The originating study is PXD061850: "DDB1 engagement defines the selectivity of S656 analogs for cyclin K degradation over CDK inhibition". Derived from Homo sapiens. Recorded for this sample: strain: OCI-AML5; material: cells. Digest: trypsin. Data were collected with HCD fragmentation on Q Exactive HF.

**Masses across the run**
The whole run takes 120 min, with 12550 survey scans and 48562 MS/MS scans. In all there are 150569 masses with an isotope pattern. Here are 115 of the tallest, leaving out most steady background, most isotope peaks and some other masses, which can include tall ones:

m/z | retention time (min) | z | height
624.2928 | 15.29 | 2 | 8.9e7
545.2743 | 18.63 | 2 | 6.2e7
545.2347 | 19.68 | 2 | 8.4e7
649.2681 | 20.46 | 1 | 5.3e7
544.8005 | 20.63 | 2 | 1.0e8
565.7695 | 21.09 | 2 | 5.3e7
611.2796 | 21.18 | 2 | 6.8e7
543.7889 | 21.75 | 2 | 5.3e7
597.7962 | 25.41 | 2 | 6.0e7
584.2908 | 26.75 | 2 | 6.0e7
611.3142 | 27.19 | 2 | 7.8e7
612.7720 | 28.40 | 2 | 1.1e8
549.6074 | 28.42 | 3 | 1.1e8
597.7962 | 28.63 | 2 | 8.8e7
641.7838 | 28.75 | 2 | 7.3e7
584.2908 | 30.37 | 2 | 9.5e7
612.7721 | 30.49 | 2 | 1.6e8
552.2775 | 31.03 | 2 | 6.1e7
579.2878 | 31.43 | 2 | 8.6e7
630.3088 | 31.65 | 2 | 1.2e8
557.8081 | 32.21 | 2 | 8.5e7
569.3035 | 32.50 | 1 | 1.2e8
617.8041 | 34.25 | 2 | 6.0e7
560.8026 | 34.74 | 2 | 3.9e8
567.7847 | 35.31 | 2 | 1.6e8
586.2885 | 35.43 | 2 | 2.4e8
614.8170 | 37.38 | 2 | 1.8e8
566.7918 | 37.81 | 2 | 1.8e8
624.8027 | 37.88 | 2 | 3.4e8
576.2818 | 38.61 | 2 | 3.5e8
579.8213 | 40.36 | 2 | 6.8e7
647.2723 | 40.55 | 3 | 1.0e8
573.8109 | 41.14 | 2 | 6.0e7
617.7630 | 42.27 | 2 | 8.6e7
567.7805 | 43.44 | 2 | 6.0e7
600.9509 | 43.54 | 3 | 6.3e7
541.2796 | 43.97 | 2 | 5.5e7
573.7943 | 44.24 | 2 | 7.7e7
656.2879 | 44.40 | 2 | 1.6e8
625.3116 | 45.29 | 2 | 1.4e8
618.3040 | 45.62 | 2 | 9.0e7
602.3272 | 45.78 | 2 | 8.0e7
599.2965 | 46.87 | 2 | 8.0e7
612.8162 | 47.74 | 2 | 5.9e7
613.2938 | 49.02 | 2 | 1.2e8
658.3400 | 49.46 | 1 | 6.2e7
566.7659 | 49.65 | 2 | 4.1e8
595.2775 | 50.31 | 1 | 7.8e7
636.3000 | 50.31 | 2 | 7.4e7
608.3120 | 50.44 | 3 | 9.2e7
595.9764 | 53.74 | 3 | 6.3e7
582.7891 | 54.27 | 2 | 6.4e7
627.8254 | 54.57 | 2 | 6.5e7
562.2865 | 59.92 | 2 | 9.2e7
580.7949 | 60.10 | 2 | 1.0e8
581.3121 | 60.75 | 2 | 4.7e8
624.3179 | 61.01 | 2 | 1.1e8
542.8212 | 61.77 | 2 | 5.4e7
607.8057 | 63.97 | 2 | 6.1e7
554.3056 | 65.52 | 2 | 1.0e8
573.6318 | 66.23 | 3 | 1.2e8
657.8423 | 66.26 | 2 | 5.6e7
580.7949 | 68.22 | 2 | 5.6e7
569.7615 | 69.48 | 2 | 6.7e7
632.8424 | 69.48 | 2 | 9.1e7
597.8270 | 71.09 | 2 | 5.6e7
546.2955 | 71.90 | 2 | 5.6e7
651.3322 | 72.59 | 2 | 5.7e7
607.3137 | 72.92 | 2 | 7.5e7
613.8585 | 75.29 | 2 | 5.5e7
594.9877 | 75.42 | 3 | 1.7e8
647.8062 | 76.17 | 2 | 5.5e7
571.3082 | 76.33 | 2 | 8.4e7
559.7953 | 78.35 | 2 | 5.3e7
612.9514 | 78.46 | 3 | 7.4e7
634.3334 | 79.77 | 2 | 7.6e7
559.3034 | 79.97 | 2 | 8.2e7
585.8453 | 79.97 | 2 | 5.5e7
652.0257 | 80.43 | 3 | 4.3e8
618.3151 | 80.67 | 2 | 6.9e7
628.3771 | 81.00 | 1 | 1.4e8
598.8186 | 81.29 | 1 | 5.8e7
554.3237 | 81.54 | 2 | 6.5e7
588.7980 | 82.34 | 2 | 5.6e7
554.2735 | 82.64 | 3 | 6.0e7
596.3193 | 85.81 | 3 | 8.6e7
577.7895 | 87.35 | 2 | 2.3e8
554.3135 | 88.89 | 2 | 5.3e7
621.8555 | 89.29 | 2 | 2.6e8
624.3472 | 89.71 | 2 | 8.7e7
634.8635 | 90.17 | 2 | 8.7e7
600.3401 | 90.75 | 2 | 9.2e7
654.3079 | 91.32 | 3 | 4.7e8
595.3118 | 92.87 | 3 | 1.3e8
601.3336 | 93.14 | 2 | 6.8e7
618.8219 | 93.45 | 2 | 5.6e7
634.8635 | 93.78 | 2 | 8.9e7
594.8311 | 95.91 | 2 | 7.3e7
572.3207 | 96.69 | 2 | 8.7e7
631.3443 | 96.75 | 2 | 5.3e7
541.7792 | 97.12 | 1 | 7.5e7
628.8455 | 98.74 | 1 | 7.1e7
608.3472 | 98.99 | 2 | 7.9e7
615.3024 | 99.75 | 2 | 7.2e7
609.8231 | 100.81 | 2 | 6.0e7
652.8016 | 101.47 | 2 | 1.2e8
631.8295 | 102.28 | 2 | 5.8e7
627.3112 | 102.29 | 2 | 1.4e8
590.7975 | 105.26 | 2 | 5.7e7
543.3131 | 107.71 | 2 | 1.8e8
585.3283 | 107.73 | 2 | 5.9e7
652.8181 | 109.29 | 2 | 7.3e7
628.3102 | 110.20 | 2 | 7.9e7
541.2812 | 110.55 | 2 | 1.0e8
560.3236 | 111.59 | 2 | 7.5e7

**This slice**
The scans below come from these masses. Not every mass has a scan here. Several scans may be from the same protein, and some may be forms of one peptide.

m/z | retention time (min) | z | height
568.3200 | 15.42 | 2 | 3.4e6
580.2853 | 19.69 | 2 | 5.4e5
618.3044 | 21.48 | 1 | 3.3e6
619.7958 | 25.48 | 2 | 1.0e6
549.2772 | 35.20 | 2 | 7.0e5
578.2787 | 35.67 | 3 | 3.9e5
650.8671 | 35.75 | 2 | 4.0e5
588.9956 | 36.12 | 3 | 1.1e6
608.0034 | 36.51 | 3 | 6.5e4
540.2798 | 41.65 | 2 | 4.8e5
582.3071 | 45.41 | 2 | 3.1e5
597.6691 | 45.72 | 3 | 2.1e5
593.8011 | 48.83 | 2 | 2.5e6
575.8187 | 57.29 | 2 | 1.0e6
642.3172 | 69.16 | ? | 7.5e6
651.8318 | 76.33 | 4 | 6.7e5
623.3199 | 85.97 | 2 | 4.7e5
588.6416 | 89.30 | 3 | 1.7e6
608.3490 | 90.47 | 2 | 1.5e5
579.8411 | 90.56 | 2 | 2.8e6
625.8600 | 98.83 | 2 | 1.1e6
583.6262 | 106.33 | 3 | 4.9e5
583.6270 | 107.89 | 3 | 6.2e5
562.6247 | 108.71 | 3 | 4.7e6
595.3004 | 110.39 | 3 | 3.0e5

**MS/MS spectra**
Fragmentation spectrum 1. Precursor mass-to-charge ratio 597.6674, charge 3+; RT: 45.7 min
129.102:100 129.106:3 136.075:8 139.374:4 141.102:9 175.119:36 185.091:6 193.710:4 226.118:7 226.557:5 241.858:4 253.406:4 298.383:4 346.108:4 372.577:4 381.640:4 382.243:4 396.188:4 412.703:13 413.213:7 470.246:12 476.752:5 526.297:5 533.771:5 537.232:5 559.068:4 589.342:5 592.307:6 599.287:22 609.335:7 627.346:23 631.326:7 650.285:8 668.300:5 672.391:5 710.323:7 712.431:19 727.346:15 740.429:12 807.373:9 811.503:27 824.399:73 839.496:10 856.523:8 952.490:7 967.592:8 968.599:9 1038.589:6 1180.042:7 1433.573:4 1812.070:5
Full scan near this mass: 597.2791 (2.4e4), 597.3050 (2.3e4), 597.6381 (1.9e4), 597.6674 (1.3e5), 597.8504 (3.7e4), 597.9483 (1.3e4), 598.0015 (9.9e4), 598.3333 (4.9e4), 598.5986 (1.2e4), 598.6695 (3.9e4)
Assignment: [Delta:H(2)C(2)]-RTEITIVKPQESAHR 0.85; something unlisted 0.15
Protein: Septin-9 (SEPTIN9, Q9UHD8)
Fragment matches: {"824.40": "y7", "175.12": "y1", "811.50": "a7", "627.35": "b5", "599.29": "y5", "712.43": "a6", "727.35": "y6", "412.70": "y7 2+", "470.25": "y4", "740.43": "b6", "839.50": "b7", "968.60": "b8 M+1", "807.37": "y7-NH3", "967.59": "b8", "650.29": "int. PQESAH", "609.34": "b5-H2O", "952.49": "y8", "413.21": "b3", "226.12": "int. PQ", "710.32": "y6-NH3", "526.30": "b4", "476.75": "y8 2+", "396.19": "b3-NH3"}

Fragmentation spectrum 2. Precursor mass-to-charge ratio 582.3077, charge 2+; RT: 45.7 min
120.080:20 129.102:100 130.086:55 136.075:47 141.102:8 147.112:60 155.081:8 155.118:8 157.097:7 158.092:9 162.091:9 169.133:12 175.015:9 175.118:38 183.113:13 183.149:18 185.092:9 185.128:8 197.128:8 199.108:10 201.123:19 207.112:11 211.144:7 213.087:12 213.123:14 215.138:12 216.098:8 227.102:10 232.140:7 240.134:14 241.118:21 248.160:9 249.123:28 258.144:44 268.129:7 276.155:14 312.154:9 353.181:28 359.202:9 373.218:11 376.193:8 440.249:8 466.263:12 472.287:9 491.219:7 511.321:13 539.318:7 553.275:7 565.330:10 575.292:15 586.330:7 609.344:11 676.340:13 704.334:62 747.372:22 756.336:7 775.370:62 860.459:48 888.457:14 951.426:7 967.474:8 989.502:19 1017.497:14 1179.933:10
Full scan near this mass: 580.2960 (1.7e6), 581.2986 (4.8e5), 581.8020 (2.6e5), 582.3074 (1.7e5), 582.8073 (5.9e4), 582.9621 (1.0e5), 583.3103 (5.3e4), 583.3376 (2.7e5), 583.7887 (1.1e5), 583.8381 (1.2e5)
Assignment: [Delta:H(2)C(2)]-RASAYEALEK 0.35; something unlisted 0.65
Protein: Mitochondrial import receptor subunit TOM34 (TOMM34, Q15785), if the peptide is right
Fragment matches: {"129.10": "y1-H2O", "775.37": "b7", "704.33": "b6", "147.11": "y1", "130.09": "y1-NH3", "860.46": "a8", "136.08": "imm Y", "258.14": "y2-H2O", "747.37": "a7", "989.50": "a9", "575.29": "b5", "888.46": "b8", "276.16": "y2", "1017.50": "b9", "676.34": "a6"}

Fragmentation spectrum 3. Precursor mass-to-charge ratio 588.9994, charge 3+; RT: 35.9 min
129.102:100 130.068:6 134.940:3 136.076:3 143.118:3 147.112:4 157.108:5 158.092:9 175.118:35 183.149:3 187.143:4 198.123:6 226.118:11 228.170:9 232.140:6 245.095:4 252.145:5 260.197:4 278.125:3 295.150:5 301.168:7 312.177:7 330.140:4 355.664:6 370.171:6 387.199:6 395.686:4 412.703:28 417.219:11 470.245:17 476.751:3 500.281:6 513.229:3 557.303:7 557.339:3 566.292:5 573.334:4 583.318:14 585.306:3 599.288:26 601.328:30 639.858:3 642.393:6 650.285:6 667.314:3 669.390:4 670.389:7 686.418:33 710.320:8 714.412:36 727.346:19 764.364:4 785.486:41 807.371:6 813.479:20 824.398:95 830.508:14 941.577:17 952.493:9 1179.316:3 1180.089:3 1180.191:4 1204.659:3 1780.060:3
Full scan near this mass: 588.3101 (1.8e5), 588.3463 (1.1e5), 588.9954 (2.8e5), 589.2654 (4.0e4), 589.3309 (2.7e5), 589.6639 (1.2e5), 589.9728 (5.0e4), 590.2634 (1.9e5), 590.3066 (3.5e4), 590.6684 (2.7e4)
Compared with scan 1, the neutral mass is about 26.00 Da lighter. Recurring here: that scan's y1, y4, y5, y6, y7, y7 2+, y8 and y8 2+. Moved by the same mass: that scan's b3 to 387.20, b4 to 500.28, b5 to 601.33, b6 to 714.41, b7 to 813.48.
Assignment: RTEITIVKPQESAHR 0.90
Protein: Septin-9 (SEPTIN9, Q9UHD8)
Fragment matches: {"824.40": "y7", "785.49": "a7", "714.41": "b6", "175.12": "y1", "686.42": "a6", "601.33": "b5", "412.70": "y7 2+", "599.29": "y5", "813.48": "b7", "727.35": "y6", "941.58": "b8", "470.25": "y4", "583.32": "precursor-NH3 3+", "226.12": "int. PQ", "228.17": "int. VK", "952.49": "y8", "158.09": "y1-NH3", "710.32": "y6-NH3", "301.17": "b5 2+", "312.18": "y2", "355.66": "y6-NH3 2+", "650.29": "int. PQESAH", "387.20": "b3", "198.12": "int. PQ-CO", "500.28": "b4", "807.37": "y7-NH3", "370.17": "b3-NH3", "295.15": "y2-NH3", "157.11": "y1-H2O", "573.33": "a5", "476.75": "y8 2+", "513.23": "int. PQESA", "639.86": "b11-NH3 2+"}

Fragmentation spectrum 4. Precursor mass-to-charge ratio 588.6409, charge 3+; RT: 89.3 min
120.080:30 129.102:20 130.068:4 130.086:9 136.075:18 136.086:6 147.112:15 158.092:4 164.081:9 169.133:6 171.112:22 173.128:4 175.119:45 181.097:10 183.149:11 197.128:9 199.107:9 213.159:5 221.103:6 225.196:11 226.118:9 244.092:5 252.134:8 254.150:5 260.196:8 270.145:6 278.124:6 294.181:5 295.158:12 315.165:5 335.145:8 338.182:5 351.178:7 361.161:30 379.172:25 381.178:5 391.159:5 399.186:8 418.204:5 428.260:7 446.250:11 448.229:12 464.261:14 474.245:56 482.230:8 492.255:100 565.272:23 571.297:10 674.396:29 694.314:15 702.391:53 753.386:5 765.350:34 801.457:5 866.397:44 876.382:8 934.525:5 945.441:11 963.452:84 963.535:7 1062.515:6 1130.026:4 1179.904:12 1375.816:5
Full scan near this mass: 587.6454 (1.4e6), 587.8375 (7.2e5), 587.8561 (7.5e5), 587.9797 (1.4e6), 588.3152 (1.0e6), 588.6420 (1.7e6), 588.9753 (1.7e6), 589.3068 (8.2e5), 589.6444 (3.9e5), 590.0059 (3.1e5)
Assignment: [Delta:H(2)C(2)]-HGGTIPIVPTAEFQDR 0.90
Protein: Glutamate dehydrogenase 1, mitochondrial (GLUD1, P00367)
Fragment matches: {"492.26": "b5", "963.45": "y8", "474.25": "b5-H2O", "702.39": "b7", "175.12": "y1", "866.40": "y7", "765.35": "y6", "120.08": "imm F", "361.16": "b4-H2O", "674.40": "a7", "379.17": "b4", "565.27": "y4", "171.11": "int. PT-CO", "694.31": "y5", "464.26": "a5", "295.16": "b6 2+", "945.44": "y8-H2O", "181.10": "int. PT-H2O", "571.30": "b6-H2O", "199.11": "int. PT", "197.13": "int. VP", "164.08": "b1", "482.23": "y8 2+", "399.19": "int. PTAE", "252.13": "int. PTA-H2O", "351.18": "a4", "270.15": "int. PTA", "221.10": "b2", "136.09": "a1", "169.13": "int. VP-CO", "1062.52": "y9", "278.12": "b3", "391.16": "int. FQD", "801.46": "b8", "213.16": "int. IV", "418.20": "y3", "244.09": "int. QD", "158.09": "y1-NH3"}

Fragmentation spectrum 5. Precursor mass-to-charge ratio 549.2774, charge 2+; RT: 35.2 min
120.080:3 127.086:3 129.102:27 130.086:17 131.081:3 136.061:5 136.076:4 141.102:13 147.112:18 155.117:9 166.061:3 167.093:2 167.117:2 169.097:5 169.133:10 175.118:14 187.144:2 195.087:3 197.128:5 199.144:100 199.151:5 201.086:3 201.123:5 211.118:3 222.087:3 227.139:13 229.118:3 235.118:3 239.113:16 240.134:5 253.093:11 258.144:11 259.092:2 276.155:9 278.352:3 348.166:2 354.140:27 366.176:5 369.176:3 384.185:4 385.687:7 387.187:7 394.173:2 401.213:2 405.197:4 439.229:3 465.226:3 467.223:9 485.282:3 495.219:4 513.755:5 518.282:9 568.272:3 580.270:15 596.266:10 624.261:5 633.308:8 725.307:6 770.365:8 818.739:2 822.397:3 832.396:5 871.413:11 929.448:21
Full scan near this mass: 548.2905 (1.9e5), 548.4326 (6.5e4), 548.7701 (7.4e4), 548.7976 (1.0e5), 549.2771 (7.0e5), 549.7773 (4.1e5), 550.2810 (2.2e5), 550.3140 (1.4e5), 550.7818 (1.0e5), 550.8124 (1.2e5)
Assignment: [Delta:H(2)C(2)]-SITHDIEEK 0.85; something unlisted 0.15
Protein: Septin-9 (SEPTIN9, Q9UHD8)
Fragment matches: {"199.14": "a2", "129.10": "y1-H2O", "354.14": "int. THD", "147.11": "y1", "130.09": "y1-NH3", "239.11": "int. TH", "580.27": "b5", "227.14": "b2", "258.14": "y2-H2O", "871.41": "y7", "253.09": "int. HD", "276.16": "y2", "518.28": "y4", "467.22": "b8-H2O 2+", "633.31": "y5", "770.37": "y6", "385.69": "y6 2+", "387.19": "y3-H2O", "201.12": "int. DI-CO", "366.18": "int. HDI", "405.20": "y3", "495.22": "int. HDIE", "229.12": "int. DI", "822.40": "b7", "211.12": "int. TH-CO", "259.09": "int. EE"}

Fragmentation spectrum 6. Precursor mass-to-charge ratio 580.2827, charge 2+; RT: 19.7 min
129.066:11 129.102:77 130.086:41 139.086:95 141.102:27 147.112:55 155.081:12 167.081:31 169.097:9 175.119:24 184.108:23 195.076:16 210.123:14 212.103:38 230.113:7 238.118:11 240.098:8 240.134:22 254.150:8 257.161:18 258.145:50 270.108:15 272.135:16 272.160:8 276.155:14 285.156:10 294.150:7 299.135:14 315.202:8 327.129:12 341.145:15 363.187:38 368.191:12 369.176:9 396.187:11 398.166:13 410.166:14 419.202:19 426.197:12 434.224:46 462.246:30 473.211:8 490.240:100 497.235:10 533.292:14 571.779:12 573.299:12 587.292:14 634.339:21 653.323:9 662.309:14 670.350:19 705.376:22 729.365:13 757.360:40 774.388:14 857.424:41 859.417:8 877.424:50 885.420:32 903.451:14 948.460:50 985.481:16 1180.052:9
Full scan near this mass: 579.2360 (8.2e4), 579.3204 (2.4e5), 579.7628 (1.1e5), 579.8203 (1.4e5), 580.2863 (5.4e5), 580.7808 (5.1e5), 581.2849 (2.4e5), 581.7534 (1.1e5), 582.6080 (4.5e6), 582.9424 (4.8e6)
Assignment: [Carbamidomethyl]-GPAGDATVASEK 0.65; something unlisted 0.35
Protein: Neutral amino acid transporter B(0) (SLC1A5, Q15758), if the peptide is right
Fragment matches: {"129.10": "y1-H2O", "147.11": "y1", "948.46": "y10", "877.42": "y9", "258.15": "y2-H2O", "434.22": "y4", "130.09": "y1-NH3", "363.19": "y3", "212.10": "b2", "184.11": "a2", "705.38": "y7", "634.34": "y6", "341.15": "int. PAGD", "276.16": "y2", "533.29": "y5", "272.16": "int. ATV", "254.15": "int. ATV-H2O", "859.42": "y9-H2O"}

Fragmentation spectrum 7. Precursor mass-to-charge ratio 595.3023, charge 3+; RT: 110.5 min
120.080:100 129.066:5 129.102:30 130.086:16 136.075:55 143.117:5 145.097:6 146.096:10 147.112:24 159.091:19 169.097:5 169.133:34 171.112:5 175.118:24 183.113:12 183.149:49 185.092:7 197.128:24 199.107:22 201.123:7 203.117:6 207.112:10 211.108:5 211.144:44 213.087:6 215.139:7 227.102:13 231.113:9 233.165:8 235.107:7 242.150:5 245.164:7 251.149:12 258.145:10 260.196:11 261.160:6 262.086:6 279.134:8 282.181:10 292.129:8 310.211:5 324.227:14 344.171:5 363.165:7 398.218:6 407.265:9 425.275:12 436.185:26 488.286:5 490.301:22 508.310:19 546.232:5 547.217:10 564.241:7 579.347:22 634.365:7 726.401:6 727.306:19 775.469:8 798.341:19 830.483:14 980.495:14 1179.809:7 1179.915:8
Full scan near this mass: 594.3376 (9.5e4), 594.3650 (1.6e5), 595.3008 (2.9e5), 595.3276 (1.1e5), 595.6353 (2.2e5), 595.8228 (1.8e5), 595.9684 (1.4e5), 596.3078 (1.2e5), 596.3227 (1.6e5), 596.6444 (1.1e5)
Assignment: [Delta:H(2)C(2)]-LALTTAEFLAYQC[Carbamidomethyl]EK 0.85; something unlisted 0.15
Protein: V-type proton ATPase subunit B, brain isoform (ATP6V1B2, P21281) (or a close relative)
Fragment matches: {"120.08": "imm F", "136.08": "imm Y", "183.15": "a2", "211.14": "b2", "129.10": "y1-H2O", "436.19": "y3", "147.11": "y1", "197.13": "int. LT-H2O", "579.35": "b6-H2O", "508.31": "b5-H2O", "798.34": "y6", "727.31": "y5", "130.09": "y1-NH3", "324.23": "b3", "425.28": "b4", "547.22": "y4-NH3", "258.15": "y2-H2O", "207.11": "int. AY-CO", "407.27": "b4-H2O", "292.13": "int. YQ", "233.17": "int. FL-CO", "235.11": "int. AY", "564.24": "y4", "363.17": "int. AYQ", "215.14": "int. LT", "261.16": "int. FL", "726.40": "b7", "546.23": "y4-H2O"}

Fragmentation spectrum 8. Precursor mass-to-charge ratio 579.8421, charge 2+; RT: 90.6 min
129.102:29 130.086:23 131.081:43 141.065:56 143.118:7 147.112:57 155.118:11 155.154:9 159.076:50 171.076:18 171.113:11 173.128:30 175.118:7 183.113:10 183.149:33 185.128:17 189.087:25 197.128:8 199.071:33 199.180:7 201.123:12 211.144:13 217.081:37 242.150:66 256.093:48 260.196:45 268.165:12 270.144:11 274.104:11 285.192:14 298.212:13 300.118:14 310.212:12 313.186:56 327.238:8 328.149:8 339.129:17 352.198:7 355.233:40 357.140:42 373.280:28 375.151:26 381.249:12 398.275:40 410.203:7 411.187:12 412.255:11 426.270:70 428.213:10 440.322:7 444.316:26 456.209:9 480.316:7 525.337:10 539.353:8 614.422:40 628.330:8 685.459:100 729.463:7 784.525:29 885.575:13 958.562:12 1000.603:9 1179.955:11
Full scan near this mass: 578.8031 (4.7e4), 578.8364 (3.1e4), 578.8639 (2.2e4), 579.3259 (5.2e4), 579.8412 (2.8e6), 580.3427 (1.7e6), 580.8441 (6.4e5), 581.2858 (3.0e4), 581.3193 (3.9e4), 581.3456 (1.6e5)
Assignment: GTDTVAGLALIK 0.99
Protein: Nicotinamide phosphoribosyltransferase (NAMPT, P43490)
Fragment matches: {"685.46": "y7", "242.15": "int. AGL", "147.11": "y1", "141.07": "b2-H2O", "313.19": "int. AGLA", "159.08": "b2", "256.09": "b3-H2O", "260.20": "y2", "131.08": "a2", "357.14": "b4-H2O", "614.42": "y6", "355.23": "int. GLAL", "217.08": "int. TD", "199.07": "int. TD-H2O", "173.13": "int. TV-CO", "129.10": "y1-H2O", "784.53": "y8", "373.28": "y3", "375.15": "b4", "444.32": "y4", "189.09": "int. TD-CO", "130.09": "y1-NH3", "185.13": "int. LA", "885.58": "y9", "298.21": "int. LAL", "201.12": "int. TV", "274.10": "b3", "171.11": "int. VA", "183.11": "int. TV-H2O", "1000.60": "y10", "456.21": "b5-H2O", "143.12": "int. VA-CO"}

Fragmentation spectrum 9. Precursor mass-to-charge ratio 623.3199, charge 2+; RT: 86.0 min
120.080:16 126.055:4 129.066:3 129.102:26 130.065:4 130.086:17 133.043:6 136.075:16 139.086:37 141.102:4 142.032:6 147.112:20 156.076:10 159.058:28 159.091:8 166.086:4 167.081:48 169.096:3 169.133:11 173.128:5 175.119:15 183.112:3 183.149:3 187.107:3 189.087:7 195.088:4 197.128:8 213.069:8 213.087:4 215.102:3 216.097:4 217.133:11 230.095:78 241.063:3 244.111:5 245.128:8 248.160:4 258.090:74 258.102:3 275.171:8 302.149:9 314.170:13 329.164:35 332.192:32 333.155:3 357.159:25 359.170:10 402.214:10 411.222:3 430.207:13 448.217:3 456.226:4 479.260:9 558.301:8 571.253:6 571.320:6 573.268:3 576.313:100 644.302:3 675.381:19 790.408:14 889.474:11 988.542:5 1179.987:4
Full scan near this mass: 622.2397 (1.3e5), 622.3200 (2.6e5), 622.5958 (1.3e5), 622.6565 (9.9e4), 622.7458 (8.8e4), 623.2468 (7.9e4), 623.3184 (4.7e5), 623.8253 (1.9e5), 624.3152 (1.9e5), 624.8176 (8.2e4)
Assignment: [Delta:H(2)C(2)]-C[Carbamidomethyl]AVVDVPFGGAK 0.85; something unlisted 0.15
Protein: Glutamate dehydrogenase 1, mitochondrial (GLUD1, P00367) (or a close relative)
Fragment matches: {"576.31": "y6", "230.10": "a2", "258.09": "b2", "329.16": "a3", "332.19": "y4", "159.06": "a1", "129.10": "y1-H2O", "357.16": "b3", "147.11": "y1", "675.38": "y7", "130.09": "y1-NH3", "120.08": "imm F", "790.41": "y8", "430.21": "int. PFGGA", "314.17": "int. VVD", "169.13": "int. VP-CO", "217.13": "int. PF-CO", "889.47": "y9", "359.17": "int. PFGG", "302.15": "int. PFG", "479.26": "y5", "197.13": "int. VP", "275.17": "y3", "245.13": "int. PF", "571.25": "b5", "133.04": "imm C(cam)", "988.54": "y10", "456.23": "b4", "411.22": "int. VDVP", "215.10": "int. VD", "187.11": "int. VD-CO", "333.16": "int. FGGA", "129.07": "int. GA"}

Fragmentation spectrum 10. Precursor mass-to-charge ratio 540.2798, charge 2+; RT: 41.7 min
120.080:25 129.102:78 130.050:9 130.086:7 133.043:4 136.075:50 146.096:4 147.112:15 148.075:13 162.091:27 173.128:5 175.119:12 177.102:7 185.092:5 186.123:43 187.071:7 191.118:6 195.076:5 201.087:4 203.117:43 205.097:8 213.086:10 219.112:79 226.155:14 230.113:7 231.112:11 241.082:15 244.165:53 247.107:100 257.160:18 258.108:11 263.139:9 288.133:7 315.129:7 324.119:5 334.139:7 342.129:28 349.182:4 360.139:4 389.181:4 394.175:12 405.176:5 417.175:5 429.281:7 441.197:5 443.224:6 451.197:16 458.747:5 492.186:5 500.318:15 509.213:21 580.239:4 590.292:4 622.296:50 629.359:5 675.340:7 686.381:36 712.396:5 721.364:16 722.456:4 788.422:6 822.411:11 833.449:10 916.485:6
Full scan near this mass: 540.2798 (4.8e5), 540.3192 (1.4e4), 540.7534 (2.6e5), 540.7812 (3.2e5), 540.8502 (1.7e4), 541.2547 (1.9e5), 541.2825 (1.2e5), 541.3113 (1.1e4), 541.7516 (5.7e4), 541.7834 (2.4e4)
Assignment: no reliable match

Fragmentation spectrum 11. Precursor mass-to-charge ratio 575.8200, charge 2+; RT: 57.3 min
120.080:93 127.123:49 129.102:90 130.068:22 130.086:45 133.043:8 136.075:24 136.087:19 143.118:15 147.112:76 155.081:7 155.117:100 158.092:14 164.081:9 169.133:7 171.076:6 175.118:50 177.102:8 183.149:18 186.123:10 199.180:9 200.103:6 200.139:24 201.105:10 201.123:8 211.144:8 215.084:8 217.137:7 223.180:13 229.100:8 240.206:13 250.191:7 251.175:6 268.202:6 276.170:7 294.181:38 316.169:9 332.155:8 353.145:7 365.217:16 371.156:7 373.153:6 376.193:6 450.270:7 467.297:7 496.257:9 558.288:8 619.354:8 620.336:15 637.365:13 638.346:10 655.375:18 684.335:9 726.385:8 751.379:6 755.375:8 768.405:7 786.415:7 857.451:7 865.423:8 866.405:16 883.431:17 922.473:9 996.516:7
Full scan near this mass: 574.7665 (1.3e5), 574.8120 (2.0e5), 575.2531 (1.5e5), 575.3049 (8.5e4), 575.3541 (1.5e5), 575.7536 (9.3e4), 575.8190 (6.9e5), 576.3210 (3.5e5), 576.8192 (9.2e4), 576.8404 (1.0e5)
Assignment: [Delta:H(2)C(2)]-KIQASTMAFK 0.90
Protein: Transgelin-2 (TAGLN2, P37802)
Fragment matches: {"155.12": "b1", "120.08": "imm F", "129.10": "y1-H2O", "147.11": "y1", "127.12": "a1", "130.09": "y1-NH3", "294.18": "y2", "655.38": "b6", "883.43": "y8", "365.22": "y3", "866.41": "y8-NH3", "240.21": "a2", "637.37": "b6-H2O", "638.35": "b6-NH3", "496.26": "y4", "684.34": "y6", "755.38": "y7", "865.42": "y8-H2O", "996.52": "y9", "450.27": "b4-NH3", "250.19": "b2-H2O", "857.45": "b8", "467.30": "b4", "768.41": "b7-H2O", "786.42": "b7", "276.17": "y2-H2O", "268.20": "b2", "200.10": "int. QA", "251.18": "b2-NH3"}

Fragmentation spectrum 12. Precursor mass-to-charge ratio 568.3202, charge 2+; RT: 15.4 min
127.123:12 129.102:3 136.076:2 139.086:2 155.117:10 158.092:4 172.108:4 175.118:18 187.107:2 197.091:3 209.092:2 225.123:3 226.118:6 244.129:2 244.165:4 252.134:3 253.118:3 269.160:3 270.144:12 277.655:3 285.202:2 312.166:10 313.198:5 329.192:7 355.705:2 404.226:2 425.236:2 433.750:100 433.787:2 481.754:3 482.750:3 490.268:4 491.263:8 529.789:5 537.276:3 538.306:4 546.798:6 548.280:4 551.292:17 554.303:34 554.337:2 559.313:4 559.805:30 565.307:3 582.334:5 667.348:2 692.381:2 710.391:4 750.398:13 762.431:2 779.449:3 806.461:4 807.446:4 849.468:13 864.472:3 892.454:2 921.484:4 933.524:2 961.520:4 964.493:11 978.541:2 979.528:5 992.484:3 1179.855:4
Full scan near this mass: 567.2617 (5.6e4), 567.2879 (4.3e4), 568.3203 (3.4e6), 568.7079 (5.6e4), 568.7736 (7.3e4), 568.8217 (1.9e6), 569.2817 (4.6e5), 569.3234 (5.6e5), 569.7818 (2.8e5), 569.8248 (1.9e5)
Assignment: [Delta:H(2)C(2)]-KDVGRPQPGR 0.90
Protein: Transgelin-2 (TAGLN2, P37802)
Fragment matches: {"433.75": "y8 2+", "554.30": "y5", "559.81": "precursor-NH3 2+", "175.12": "y1", "750.40": "y7-NH3", "849.47": "y8-NH3", "270.14": "b2", "127.12": "a1", "964.49": "y9-NH3", "155.12": "b1", "312.17": "y3-NH3", "491.26": "y9 2+", "329.19": "y3", "226.12": "int. PQ", "582.33": "b5", "313.20": "int. VGR", "961.52": "b9", "559.31": "precursor-H2O 2+", "158.09": "y1-NH3", "807.45": "b7", "252.13": "b2-H2O", "565.31": "b5-NH3", "253.12": "b2-NH3", "779.45": "a7", "537.28": "y5-NH3", "482.75": "y9-NH3 2+", "277.66": "y5 2+", "933.52": "a9", "404.23": "b7 2+", "425.24": "y8-NH3 2+", "355.71": "y6 2+", "554.34": "a5"}

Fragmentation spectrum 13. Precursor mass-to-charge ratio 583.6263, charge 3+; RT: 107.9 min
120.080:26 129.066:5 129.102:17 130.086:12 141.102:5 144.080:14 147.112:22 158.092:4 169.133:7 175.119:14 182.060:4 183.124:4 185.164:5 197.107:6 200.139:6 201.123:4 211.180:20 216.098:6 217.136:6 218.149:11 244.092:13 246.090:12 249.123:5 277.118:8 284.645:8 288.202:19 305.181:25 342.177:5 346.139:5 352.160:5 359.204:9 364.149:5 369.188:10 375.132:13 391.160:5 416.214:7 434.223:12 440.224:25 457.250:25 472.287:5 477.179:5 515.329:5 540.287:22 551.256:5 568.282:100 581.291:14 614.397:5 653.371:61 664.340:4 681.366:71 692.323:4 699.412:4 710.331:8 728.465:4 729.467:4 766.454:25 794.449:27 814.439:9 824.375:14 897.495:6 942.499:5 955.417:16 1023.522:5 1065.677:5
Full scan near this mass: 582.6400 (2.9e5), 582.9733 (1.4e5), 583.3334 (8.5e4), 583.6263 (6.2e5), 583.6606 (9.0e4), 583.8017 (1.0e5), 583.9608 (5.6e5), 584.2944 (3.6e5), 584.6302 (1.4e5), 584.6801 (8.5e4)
Assignment: [Delta:H(2)C(2)]-RGEAQLLMNEFESAK 0.90
Protein: Peptidyl-prolyl cis-trans isomerase FKBP5 (FKBP5, Q13451)
Fragment matches: {"568.28": "b5", "681.37": "b6", "653.37": "a6", "794.45": "b7", "120.08": "imm F", "440.22": "b4", "766.45": "a7", "305.18": "y3", "540.29": "a5", "147.11": "y1", "129.10": "y1-H2O", "955.42": "y8", "824.38": "y7", "581.29": "y5", "244.09": "int. NE", "375.13": "int. MNE", "130.09": "y1-NH3", "434.22": "y4", "246.09": "int. MN", "218.15": "y2", "369.19": "b3", "710.33": "y6", "277.12": "int. EF", "284.65": "b5 2+", "416.21": "y4-H2O", "216.10": "int. NE-CO", "200.14": "y2-H2O", "346.14": "int. FES-H2O", "249.12": "int. EF-CO", "391.16": "int. NEF", "364.15": "int. FES", "352.16": "b3-NH3", "551.26": "b5-NH3", "692.32": "y6-H2O", "201.12": "y2-NH3", "183.12": "b1", "664.34": "b6-NH3"}

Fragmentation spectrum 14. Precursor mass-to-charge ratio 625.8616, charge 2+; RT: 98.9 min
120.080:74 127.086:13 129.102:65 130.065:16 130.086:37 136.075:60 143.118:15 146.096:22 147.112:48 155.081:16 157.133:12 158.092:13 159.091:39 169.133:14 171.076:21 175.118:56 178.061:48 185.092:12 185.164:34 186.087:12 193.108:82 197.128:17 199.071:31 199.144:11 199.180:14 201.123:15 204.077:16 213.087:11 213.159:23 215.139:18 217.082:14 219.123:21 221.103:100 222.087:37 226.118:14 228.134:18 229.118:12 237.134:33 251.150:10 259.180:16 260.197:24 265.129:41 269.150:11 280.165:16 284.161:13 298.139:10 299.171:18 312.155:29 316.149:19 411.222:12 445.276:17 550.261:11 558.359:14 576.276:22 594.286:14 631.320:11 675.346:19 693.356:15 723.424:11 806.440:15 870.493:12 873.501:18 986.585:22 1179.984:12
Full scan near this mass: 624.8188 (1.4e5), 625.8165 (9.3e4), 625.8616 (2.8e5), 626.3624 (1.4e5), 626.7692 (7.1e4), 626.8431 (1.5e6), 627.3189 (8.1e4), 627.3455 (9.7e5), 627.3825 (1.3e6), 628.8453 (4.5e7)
Assignment: [Delta:H(2)C(2)]-THIDTVINALK 0.85; something unlisted 0.15
Protein: AP-2 complex subunit alpha-1 (AP2A1, O95782)
Fragment matches: {"129.10": "y1-H2O", "147.11": "y1", "265.13": "b2", "130.09": "y1-NH3", "237.13": "a2", "260.20": "y2", "986.59": "y9", "576.28": "b5-H2O", "316.15": "int. DTV", "675.35": "b6-H2O", "873.50": "y8", "299.17": "int. INA", "445.28": "y4", "693.36": "b6", "806.44": "b7", "594.29": "b5", "558.36": "y5", "298.14": "int. DTV-H2O"}

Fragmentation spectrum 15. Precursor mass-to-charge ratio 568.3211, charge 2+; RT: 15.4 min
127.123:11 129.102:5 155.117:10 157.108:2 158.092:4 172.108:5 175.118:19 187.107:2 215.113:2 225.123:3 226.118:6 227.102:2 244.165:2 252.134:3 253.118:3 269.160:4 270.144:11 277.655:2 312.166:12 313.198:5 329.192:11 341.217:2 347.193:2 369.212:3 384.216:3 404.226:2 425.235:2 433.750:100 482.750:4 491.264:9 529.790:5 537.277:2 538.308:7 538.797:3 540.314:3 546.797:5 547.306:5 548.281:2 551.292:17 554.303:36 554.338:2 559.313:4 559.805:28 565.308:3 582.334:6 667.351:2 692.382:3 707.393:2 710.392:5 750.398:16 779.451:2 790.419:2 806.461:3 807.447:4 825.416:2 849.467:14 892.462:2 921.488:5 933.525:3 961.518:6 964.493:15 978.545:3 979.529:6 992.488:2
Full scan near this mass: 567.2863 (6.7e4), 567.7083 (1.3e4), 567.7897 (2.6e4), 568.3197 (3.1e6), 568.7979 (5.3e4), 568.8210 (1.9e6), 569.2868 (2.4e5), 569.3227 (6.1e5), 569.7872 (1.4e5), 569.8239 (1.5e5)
The same precursor as scan 12 and at about the same time. Shared peaks include that scan's b7 2+, b9, y1, y3, y5, y5 2+, y8 2+ and y9 2+.
Assignment: [Delta:H(2)C(2)]-KDVGRPQPGR 0.90
Protein: Transgelin-2 (TAGLN2, P37802)
Fragment matches: {"433.75": "y8 2+", "554.30": "y5", "559.81": "precursor-NH3 2+", "175.12": "y1", "750.40": "y7-NH3", "964.49": "y9-NH3", "849.47": "y8-NH3", "312.17": "y3-NH3", "270.14": "b2", "329.19": "y3", "127.12": "a1", "155.12": "b1", "491.26": "y9 2+", "582.33": "b5", "226.12": "int. PQ", "961.52": "b9", "313.20": "int. VGR", "807.45": "b7", "158.09": "y1-NH3", "559.31": "precursor-H2O 2+", "482.75": "y9-NH3 2+", "565.31": "b5-NH3", "253.12": "b2-NH3", "933.53": "a9", "252.13": "b2-H2O", "384.22": "y7 2+", "369.21": "b3", "404.23": "b7 2+", "537.28": "y5-NH3", "157.11": "y1-H2O", "779.45": "a7", "790.42": "b7-NH3", "341.22": "a3", "347.19": "y6-NH3 2+", "554.34": "a5", "425.24": "y8-NH3 2+", "277.66": "y5 2+", "215.11": "y2-NH3"}

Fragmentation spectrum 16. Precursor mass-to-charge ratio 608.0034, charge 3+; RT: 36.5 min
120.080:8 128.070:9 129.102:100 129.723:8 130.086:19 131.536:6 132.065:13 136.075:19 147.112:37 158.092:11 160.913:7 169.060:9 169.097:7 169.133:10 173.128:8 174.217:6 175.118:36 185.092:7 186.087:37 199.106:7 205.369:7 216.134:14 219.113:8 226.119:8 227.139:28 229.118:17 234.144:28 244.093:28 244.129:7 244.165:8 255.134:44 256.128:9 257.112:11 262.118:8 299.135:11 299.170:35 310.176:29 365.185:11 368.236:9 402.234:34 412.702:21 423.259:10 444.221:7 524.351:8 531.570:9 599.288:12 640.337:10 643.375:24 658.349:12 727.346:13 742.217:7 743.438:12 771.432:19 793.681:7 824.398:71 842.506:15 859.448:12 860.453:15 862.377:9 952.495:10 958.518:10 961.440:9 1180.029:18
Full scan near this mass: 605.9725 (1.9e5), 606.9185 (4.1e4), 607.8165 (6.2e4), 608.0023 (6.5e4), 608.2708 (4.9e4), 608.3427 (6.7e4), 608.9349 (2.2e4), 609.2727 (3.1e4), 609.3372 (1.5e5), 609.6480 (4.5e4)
Compared with scan 3, this peptide measures about 57.01 Da heavier. Recurring here: scan 3's y1, y5, y6, y7, y7 2+ and y8. Moved by the same mass: scan 3's b3 to 444.22, b5 to 658.35, b6 to 771.43.
Assignment: [Carbamidomethyl]-RTEITIVKPQESAHR 0.50; RTE[Carbamidomethyl]ITIVKPQESAHR 0.15; something unlisted 0.35
Protein: Septin-9 (SEPTIN9, Q9UHD8), if the peptide is right
Fragment matches (best match): {"824.40": "y7", "175.12": "y1", "412.70": "y7 2+", "771.43": "b6", "727.35": "y6", "599.29": "y5", "658.35": "b5", "743.44": "a6", "158.09": "b2 2+", "952.50": "y8", "640.34": "b5-H2O", "444.22": "b3"}

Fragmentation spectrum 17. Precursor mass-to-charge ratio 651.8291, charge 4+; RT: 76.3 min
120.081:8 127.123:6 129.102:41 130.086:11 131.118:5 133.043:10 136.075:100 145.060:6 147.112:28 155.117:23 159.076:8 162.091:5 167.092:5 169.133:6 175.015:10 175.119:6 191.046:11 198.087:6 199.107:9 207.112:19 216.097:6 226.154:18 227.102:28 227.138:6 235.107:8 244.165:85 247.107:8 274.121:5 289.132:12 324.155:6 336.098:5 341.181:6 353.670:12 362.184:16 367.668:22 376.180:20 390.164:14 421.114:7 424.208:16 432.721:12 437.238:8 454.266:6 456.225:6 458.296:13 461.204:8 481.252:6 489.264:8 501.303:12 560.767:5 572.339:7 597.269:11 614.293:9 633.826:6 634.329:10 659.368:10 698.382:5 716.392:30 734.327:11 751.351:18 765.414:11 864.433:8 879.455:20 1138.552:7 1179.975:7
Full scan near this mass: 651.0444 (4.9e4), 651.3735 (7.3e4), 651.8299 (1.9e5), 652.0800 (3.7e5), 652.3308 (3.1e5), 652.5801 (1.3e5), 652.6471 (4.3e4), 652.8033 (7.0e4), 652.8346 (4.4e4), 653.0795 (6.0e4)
Assignment: [Delta:H(2)C(2)]-KGEIC[Carbamidomethyl]HLLC[Carbamidomethyl]KPEYAYGSAGSLPK 0.90
Protein: Peptidyl-prolyl cis-trans isomerase FKBP5 (FKBP5, Q13451)
Fragment matches: {"136.08": "imm Y", "244.17": "y2", "129.10": "y1-H2O", "716.39": "y8", "227.10": "int. PE", "147.11": "y1", "155.12": "b1", "367.67": "b6-NH3 2+", "376.18": "b6 2+", "879.46": "y9", "207.11": "int. YA-CO", "751.35": "b6", "226.15": "y2-H2O", "424.21": "b7-NH3 2+", "390.16": "int. PEY", "432.72": "b7 2+", "501.30": "y5", "289.13": "int. C[Carbamidomethyl]K", "130.09": "y1-NH3", "734.33": "b6-NH3", "597.27": "b5-NH3", "659.37": "y7", "133.04": "imm C(cam)", "199.11": "int. PE-CO", "614.29": "b5", "864.43": "b7", "159.08": "int. SA", "489.26": "b8 2+", "437.24": "b4-NH3", "461.20": "int. PEYA", "235.11": "int. YA", "572.34": "y6", "127.12": "a1", "341.18": "b3", "227.14": "y2-NH3", "454.27": "b4", "198.09": "int. GSA-H2O", "145.06": "int. GS", "216.10": "int. GSA", "324.16": "b3-NH3", "698.38": "y8-H2O", "274.12": "int. IC[Carbamidomethyl]", "162.09": "b3-H2O 2+", "560.77": "b9-NH3 2+"}

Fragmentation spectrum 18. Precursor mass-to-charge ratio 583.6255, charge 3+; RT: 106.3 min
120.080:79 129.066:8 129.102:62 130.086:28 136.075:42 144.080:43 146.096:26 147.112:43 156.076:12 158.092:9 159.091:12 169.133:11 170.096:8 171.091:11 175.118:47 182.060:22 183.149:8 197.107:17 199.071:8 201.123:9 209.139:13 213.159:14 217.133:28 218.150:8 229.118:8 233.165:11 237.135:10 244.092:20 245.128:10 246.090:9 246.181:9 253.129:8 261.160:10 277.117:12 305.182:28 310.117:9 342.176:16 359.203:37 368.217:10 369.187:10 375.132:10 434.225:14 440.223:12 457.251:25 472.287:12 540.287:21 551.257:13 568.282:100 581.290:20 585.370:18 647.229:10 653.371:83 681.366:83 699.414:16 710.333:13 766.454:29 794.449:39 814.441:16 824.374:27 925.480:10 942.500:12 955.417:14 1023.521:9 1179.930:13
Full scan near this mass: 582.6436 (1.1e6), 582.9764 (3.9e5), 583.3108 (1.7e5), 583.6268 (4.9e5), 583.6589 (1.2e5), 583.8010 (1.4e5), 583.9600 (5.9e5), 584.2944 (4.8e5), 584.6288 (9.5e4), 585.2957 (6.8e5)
Same precursor as scan 13, but 2 min earlier. The peaks in common include that scan's y1, y2, y3, y4, y5, y6, y7 and y8.
Assignment: [Delta:H(2)C(2)]-RGEAQLLMNEFESAK 0.80; something unlisted 0.20
Protein: Peptidyl-prolyl cis-trans isomerase FKBP5 (FKBP5, Q13451), if the peptide is right
Fragment matches: {"568.28": "b5", "681.37": "b6", "653.37": "a6", "120.08": "imm F", "129.10": "y1-H2O", "147.11": "y1", "794.45": "b7", "766.45": "a7", "305.18": "y3", "130.09": "y1-NH3", "824.37": "y7", "540.29": "a5", "581.29": "y5", "955.42": "y8", "434.23": "y4", "710.33": "y6", "551.26": "b5-NH3", "440.22": "b4", "369.19": "b3", "375.13": "int. MNE", "201.12": "y2-NH3", "218.15": "y2"}

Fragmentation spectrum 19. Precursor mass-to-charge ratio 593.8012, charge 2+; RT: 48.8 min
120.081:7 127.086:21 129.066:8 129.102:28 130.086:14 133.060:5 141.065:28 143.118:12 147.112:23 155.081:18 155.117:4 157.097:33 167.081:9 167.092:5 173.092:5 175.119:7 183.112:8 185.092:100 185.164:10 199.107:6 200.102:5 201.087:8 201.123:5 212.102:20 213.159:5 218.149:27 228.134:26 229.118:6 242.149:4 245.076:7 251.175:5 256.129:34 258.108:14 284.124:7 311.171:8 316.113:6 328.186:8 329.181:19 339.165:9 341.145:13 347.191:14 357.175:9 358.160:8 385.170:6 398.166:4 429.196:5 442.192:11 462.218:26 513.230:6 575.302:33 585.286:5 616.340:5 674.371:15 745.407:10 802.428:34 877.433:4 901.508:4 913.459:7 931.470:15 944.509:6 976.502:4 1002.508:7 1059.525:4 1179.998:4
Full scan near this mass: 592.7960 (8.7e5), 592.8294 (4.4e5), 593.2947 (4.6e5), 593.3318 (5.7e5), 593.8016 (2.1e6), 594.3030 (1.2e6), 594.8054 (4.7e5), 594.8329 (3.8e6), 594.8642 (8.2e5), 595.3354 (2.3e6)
Assignment: [Delta:H(2)C(2)]-TGAEGAVLDEAK 0.90
Protein: Kinesin-1 heavy chain (KIF5B, P33176) (or a close relative)
Fragment matches: {"185.09": "b2", "256.13": "b3", "802.43": "y8", "575.30": "y5", "157.10": "a2", "129.10": "y1-H2O", "218.15": "y2", "462.22": "y4", "228.13": "a3", "147.11": "y1", "329.18": "y3-H2O", "674.37": "y6", "931.47": "y9", "130.09": "y1-NH3", "258.11": "int. GAE", "347.19": "y3", "442.19": "b5", "745.41": "y7", "185.16": "int. VL-CO", "357.18": "a4", "167.08": "b2-H2O", "358.16": "int. LDE", "129.07": "int. GA", "201.09": "int. AE", "328.19": "int. VLD", "245.08": "int. DE", "1002.51": "y10", "913.46": "y9-H2O", "385.17": "b4", "229.12": "int. LD", "316.11": "int. DEA", "513.23": "b6", "173.09": "int. AE-CO", "201.12": "y2-NH3", "429.20": "int. LDEA", "213.16": "int. VL", "585.29": "precursor-NH3 2+", "1059.53": "y11"}

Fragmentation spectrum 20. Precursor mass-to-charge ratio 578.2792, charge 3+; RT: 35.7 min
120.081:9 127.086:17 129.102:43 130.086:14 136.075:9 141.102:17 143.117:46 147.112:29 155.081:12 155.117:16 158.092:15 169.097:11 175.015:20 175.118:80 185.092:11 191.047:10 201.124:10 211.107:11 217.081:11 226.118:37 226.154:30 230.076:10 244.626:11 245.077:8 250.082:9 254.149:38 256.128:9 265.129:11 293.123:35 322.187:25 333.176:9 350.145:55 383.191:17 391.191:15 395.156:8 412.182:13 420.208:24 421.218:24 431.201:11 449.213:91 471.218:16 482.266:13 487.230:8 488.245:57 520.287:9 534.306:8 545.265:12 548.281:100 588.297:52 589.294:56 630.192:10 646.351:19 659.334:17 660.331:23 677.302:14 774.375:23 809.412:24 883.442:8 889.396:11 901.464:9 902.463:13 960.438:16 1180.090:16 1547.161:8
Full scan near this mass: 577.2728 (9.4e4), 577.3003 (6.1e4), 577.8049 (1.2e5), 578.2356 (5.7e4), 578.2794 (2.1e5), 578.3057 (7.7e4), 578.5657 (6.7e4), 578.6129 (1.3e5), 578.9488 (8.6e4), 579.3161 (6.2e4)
Assignment: [Delta:H(2)C(2)]-EHGVVPQADNATPSER 0.90
Protein: DnaJ homolog subfamily C member 2 (DNAJC2, Q99543)
Fragment matches: {"548.28": "b5", "449.21": "b4", "175.12": "y1", "488.25": "y4", "589.29": "y5", "350.15": "b3", "226.12": "int. PQ", "293.12": "b2", "421.22": "a4", "660.33": "y6", "774.38": "y7", "960.44": "y9", "471.22": "y4-NH3", "391.19": "y3", "158.09": "y1-NH3", "412.18": "int. PQAD", "889.40": "y8", "217.08": "int. SE", "185.09": "int. PS", "265.13": "a2", "244.63": "y4 2+", "431.20": "b4-H2O", "230.08": "int. DN", "520.29": "a5"}

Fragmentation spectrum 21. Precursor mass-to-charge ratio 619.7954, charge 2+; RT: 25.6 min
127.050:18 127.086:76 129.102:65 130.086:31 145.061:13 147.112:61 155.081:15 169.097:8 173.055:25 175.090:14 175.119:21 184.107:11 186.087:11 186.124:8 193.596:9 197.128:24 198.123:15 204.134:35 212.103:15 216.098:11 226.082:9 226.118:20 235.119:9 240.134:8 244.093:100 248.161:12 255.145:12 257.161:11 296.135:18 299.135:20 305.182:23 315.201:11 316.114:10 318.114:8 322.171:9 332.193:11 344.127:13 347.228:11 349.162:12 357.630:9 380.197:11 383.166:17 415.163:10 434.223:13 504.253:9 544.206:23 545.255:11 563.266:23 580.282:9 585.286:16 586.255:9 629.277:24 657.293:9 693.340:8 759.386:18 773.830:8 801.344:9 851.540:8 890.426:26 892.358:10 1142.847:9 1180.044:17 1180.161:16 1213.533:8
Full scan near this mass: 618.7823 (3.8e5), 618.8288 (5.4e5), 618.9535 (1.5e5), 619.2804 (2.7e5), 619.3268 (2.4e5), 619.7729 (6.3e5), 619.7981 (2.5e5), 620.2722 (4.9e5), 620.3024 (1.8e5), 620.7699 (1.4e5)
Assignment: [Delta:H(2)C(2)]-ANHPMDAEVTK 0.80; something unlisted 0.20
Protein: AP-2 complex subunit alpha-1 (AP2A1, O95782), if the peptide is right
Fragment matches: {"129.10": "y1-H2O", "147.11": "y1", "130.09": "y1-NH3", "890.43": "y8", "212.10": "b2", "248.16": "y2", "349.16": "b3", "184.11": "a2", "347.23": "y3", "892.36": "b8"}

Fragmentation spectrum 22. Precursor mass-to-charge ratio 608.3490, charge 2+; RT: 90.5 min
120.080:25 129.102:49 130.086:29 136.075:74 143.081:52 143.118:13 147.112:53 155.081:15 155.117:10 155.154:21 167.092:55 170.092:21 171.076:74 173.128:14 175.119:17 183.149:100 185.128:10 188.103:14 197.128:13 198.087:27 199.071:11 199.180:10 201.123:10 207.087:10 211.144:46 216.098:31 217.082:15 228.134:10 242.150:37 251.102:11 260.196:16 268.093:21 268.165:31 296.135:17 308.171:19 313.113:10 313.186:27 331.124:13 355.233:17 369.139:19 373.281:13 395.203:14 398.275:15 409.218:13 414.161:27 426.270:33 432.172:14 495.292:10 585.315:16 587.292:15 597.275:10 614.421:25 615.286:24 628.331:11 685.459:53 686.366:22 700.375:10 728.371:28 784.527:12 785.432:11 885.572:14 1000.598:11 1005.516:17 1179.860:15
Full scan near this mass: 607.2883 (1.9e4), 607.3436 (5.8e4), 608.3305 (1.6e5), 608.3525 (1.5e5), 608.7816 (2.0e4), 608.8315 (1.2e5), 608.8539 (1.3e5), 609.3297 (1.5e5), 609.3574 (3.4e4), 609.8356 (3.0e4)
Relative to scan 8, the neutral mass is about 57.01 Da heavier. The peaks in common include scan 8's y1, y2, y3, y6, y7, y8, y9 and y10. Moved by the same mass: scan 8's b3 to 331.12, b4 to 432.17.
Assignment: [Carbamidomethyl]-GTDTVAGLALIK 0.70; something unlisted 0.30
Protein: Nicotinamide phosphoribosyltransferase (NAMPT, P43490), if the peptide is right
Fragment matches: {"147.11": "y1", "685.46": "y7", "129.10": "y1-H2O", "242.15": "int. AGL", "216.10": "b2", "130.09": "y1-NH3", "313.19": "int. AGLA", "198.09": "b2-H2O", "414.16": "b4-H2O", "614.42": "y6", "355.23": "int. GLAL", "260.20": "y2", "188.10": "a2", "885.57": "y9", "432.17": "b4", "331.12": "b3", "373.28": "y3", "784.53": "y8", "1000.60": "y10", "228.13": "int. VAG", "313.11": "b3-H2O"}

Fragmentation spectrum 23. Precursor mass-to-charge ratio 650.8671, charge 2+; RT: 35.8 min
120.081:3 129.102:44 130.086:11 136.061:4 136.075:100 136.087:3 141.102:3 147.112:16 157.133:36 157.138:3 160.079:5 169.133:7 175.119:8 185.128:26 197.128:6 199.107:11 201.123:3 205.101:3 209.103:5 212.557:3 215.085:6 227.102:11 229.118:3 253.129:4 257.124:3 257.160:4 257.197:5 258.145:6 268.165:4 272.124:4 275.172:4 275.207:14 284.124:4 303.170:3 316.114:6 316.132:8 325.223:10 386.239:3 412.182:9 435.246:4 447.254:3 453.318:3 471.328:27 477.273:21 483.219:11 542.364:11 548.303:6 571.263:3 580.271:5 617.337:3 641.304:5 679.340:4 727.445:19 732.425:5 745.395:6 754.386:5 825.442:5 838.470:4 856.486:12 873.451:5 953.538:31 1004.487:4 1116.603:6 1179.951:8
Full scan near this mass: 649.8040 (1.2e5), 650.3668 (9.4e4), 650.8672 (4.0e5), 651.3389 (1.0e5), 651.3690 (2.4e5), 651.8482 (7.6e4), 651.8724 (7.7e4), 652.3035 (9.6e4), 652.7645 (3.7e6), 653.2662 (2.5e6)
Assignment: ALYPEGQAPVKK 0.99
Protein: Transgelin-2 (TAGLN2, P37802)
Fragment matches: {"136.08": "imm Y", "129.10": "y1-H2O", "157.13": "a2", "953.54": "y9", "471.33": "y4", "185.13": "b2", "477.27": "y9 2+", "727.45": "y7", "147.11": "y1", "275.21": "y2", "856.49": "y8", "199.11": "int. PE-CO", "227.10": "int. PE", "483.22": "int. PEGQA", "542.36": "y5", "130.09": "y1-NH3", "325.22": "int. PVK", "412.18": "int. PEGQ", "169.13": "int. PV-CO", "1116.60": "y10", "197.13": "int. PV", "580.27": "int. PEGQAP", "257.20": "y2-H2O", "838.47": "y8-H2O", "268.17": "int. APV", "284.12": "int. PEG", "453.32": "y4-H2O", "257.12": "int. GQA"}

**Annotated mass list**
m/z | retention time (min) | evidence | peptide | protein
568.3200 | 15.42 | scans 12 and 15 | [Delta:H(2)C(2)]-KDVGRPQPGR | TAGLN2
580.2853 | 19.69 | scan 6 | [Carbamidomethyl]-GPAGDATVASEK (uncertain) | SLC1A5, if the peptide is right
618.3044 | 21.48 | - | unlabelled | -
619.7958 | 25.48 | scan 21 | [Delta:H(2)C(2)]-ANHPMDAEVTK (uncertain) | AP2A1, if the peptide is right
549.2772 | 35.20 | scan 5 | [Delta:H(2)C(2)]-SITHDIEEK | SEPTIN9
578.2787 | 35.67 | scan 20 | [Delta:H(2)C(2)]-EHGVVPQADNATPSER | DNAJC2
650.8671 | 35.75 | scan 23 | ALYPEGQAPVKK | TAGLN2
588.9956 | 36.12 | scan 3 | RTEITIVKPQESAHR | SEPTIN9
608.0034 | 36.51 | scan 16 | [Carbamidomethyl]-RTEITIVKPQESAHR (uncertain) | SEPTIN9, if the peptide is right
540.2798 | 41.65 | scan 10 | unlabelled | -
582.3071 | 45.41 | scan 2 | [Delta:H(2)C(2)]-RASAYEALEK (only a guess) | TOMM34, if the peptide is right
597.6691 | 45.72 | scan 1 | [Delta:H(2)C(2)]-RTEITIVKPQESAHR | SEPTIN9
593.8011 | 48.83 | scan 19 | [Delta:H(2)C(2)]-TGAEGAVLDEAK | KIF5B (or a close relative)
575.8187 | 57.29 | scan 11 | [Delta:H(2)C(2)]-KIQASTMAFK | TAGLN2
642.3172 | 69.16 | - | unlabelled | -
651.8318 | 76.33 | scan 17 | [Delta:H(2)C(2)]-KGEIC[Carbamidomethyl]HLLC[Carbamidomethyl]KPEYAYGSAGSLPK | FKBP5
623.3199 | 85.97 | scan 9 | [Delta:H(2)C(2)]-C[Carbamidomethyl]AVVDVPFGGAK | GLUD1 (or a close relative)
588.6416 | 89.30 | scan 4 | [Delta:H(2)C(2)]-HGGTIPIVPTAEFQDR | GLUD1
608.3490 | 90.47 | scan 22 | [Carbamidomethyl]-GTDTVAGLALIK (uncertain) | NAMPT, if the peptide is right
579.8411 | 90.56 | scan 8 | GTDTVAGLALIK | NAMPT
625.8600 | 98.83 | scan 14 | [Delta:H(2)C(2)]-THIDTVINALK | AP2A1
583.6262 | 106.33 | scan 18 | [Delta:H(2)C(2)]-RGEAQLLMNEFESAK (uncertain) | FKBP5, if the peptide is right
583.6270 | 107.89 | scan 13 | [Delta:H(2)C(2)]-RGEAQLLMNEFESAK | FKBP5
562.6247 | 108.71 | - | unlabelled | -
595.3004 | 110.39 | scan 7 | [Delta:H(2)C(2)]-LALTTAEFLAYQC[Carbamidomethyl]EK | ATP6V1B2 (or a close relative)

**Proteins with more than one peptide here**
- Scans 1, 3 and 5: 2 peptides of Septin-9 (SEPTIN9, Q9UHD8). These scans cover residues 149-163 and 344-352 of its 586 residues. Scan 16 may belong here too.
- Scans 4 and 9: 2 peptides of Glutamate dehydrogenase 1, mitochondrial (GLUD1, P00367). These scans cover residues 172-183 and 481-496 of its 558 residues. 1 of the peptides could also come from a close relative.
- Scans 11, 12, 15 and 23: 3 peptides of Transgelin-2 (TAGLN2, P37802). These scans cover residues 40-49 and 68-88 of its 199 residues.
- Scans 13 and 17: 2 peptides of Peptidyl-prolyl cis-trans isomerase FKBP5 (FKBP5, Q13451). These scans cover residues 99-121 and 357-371 of its 457 residues. Scan 18 may belong here too.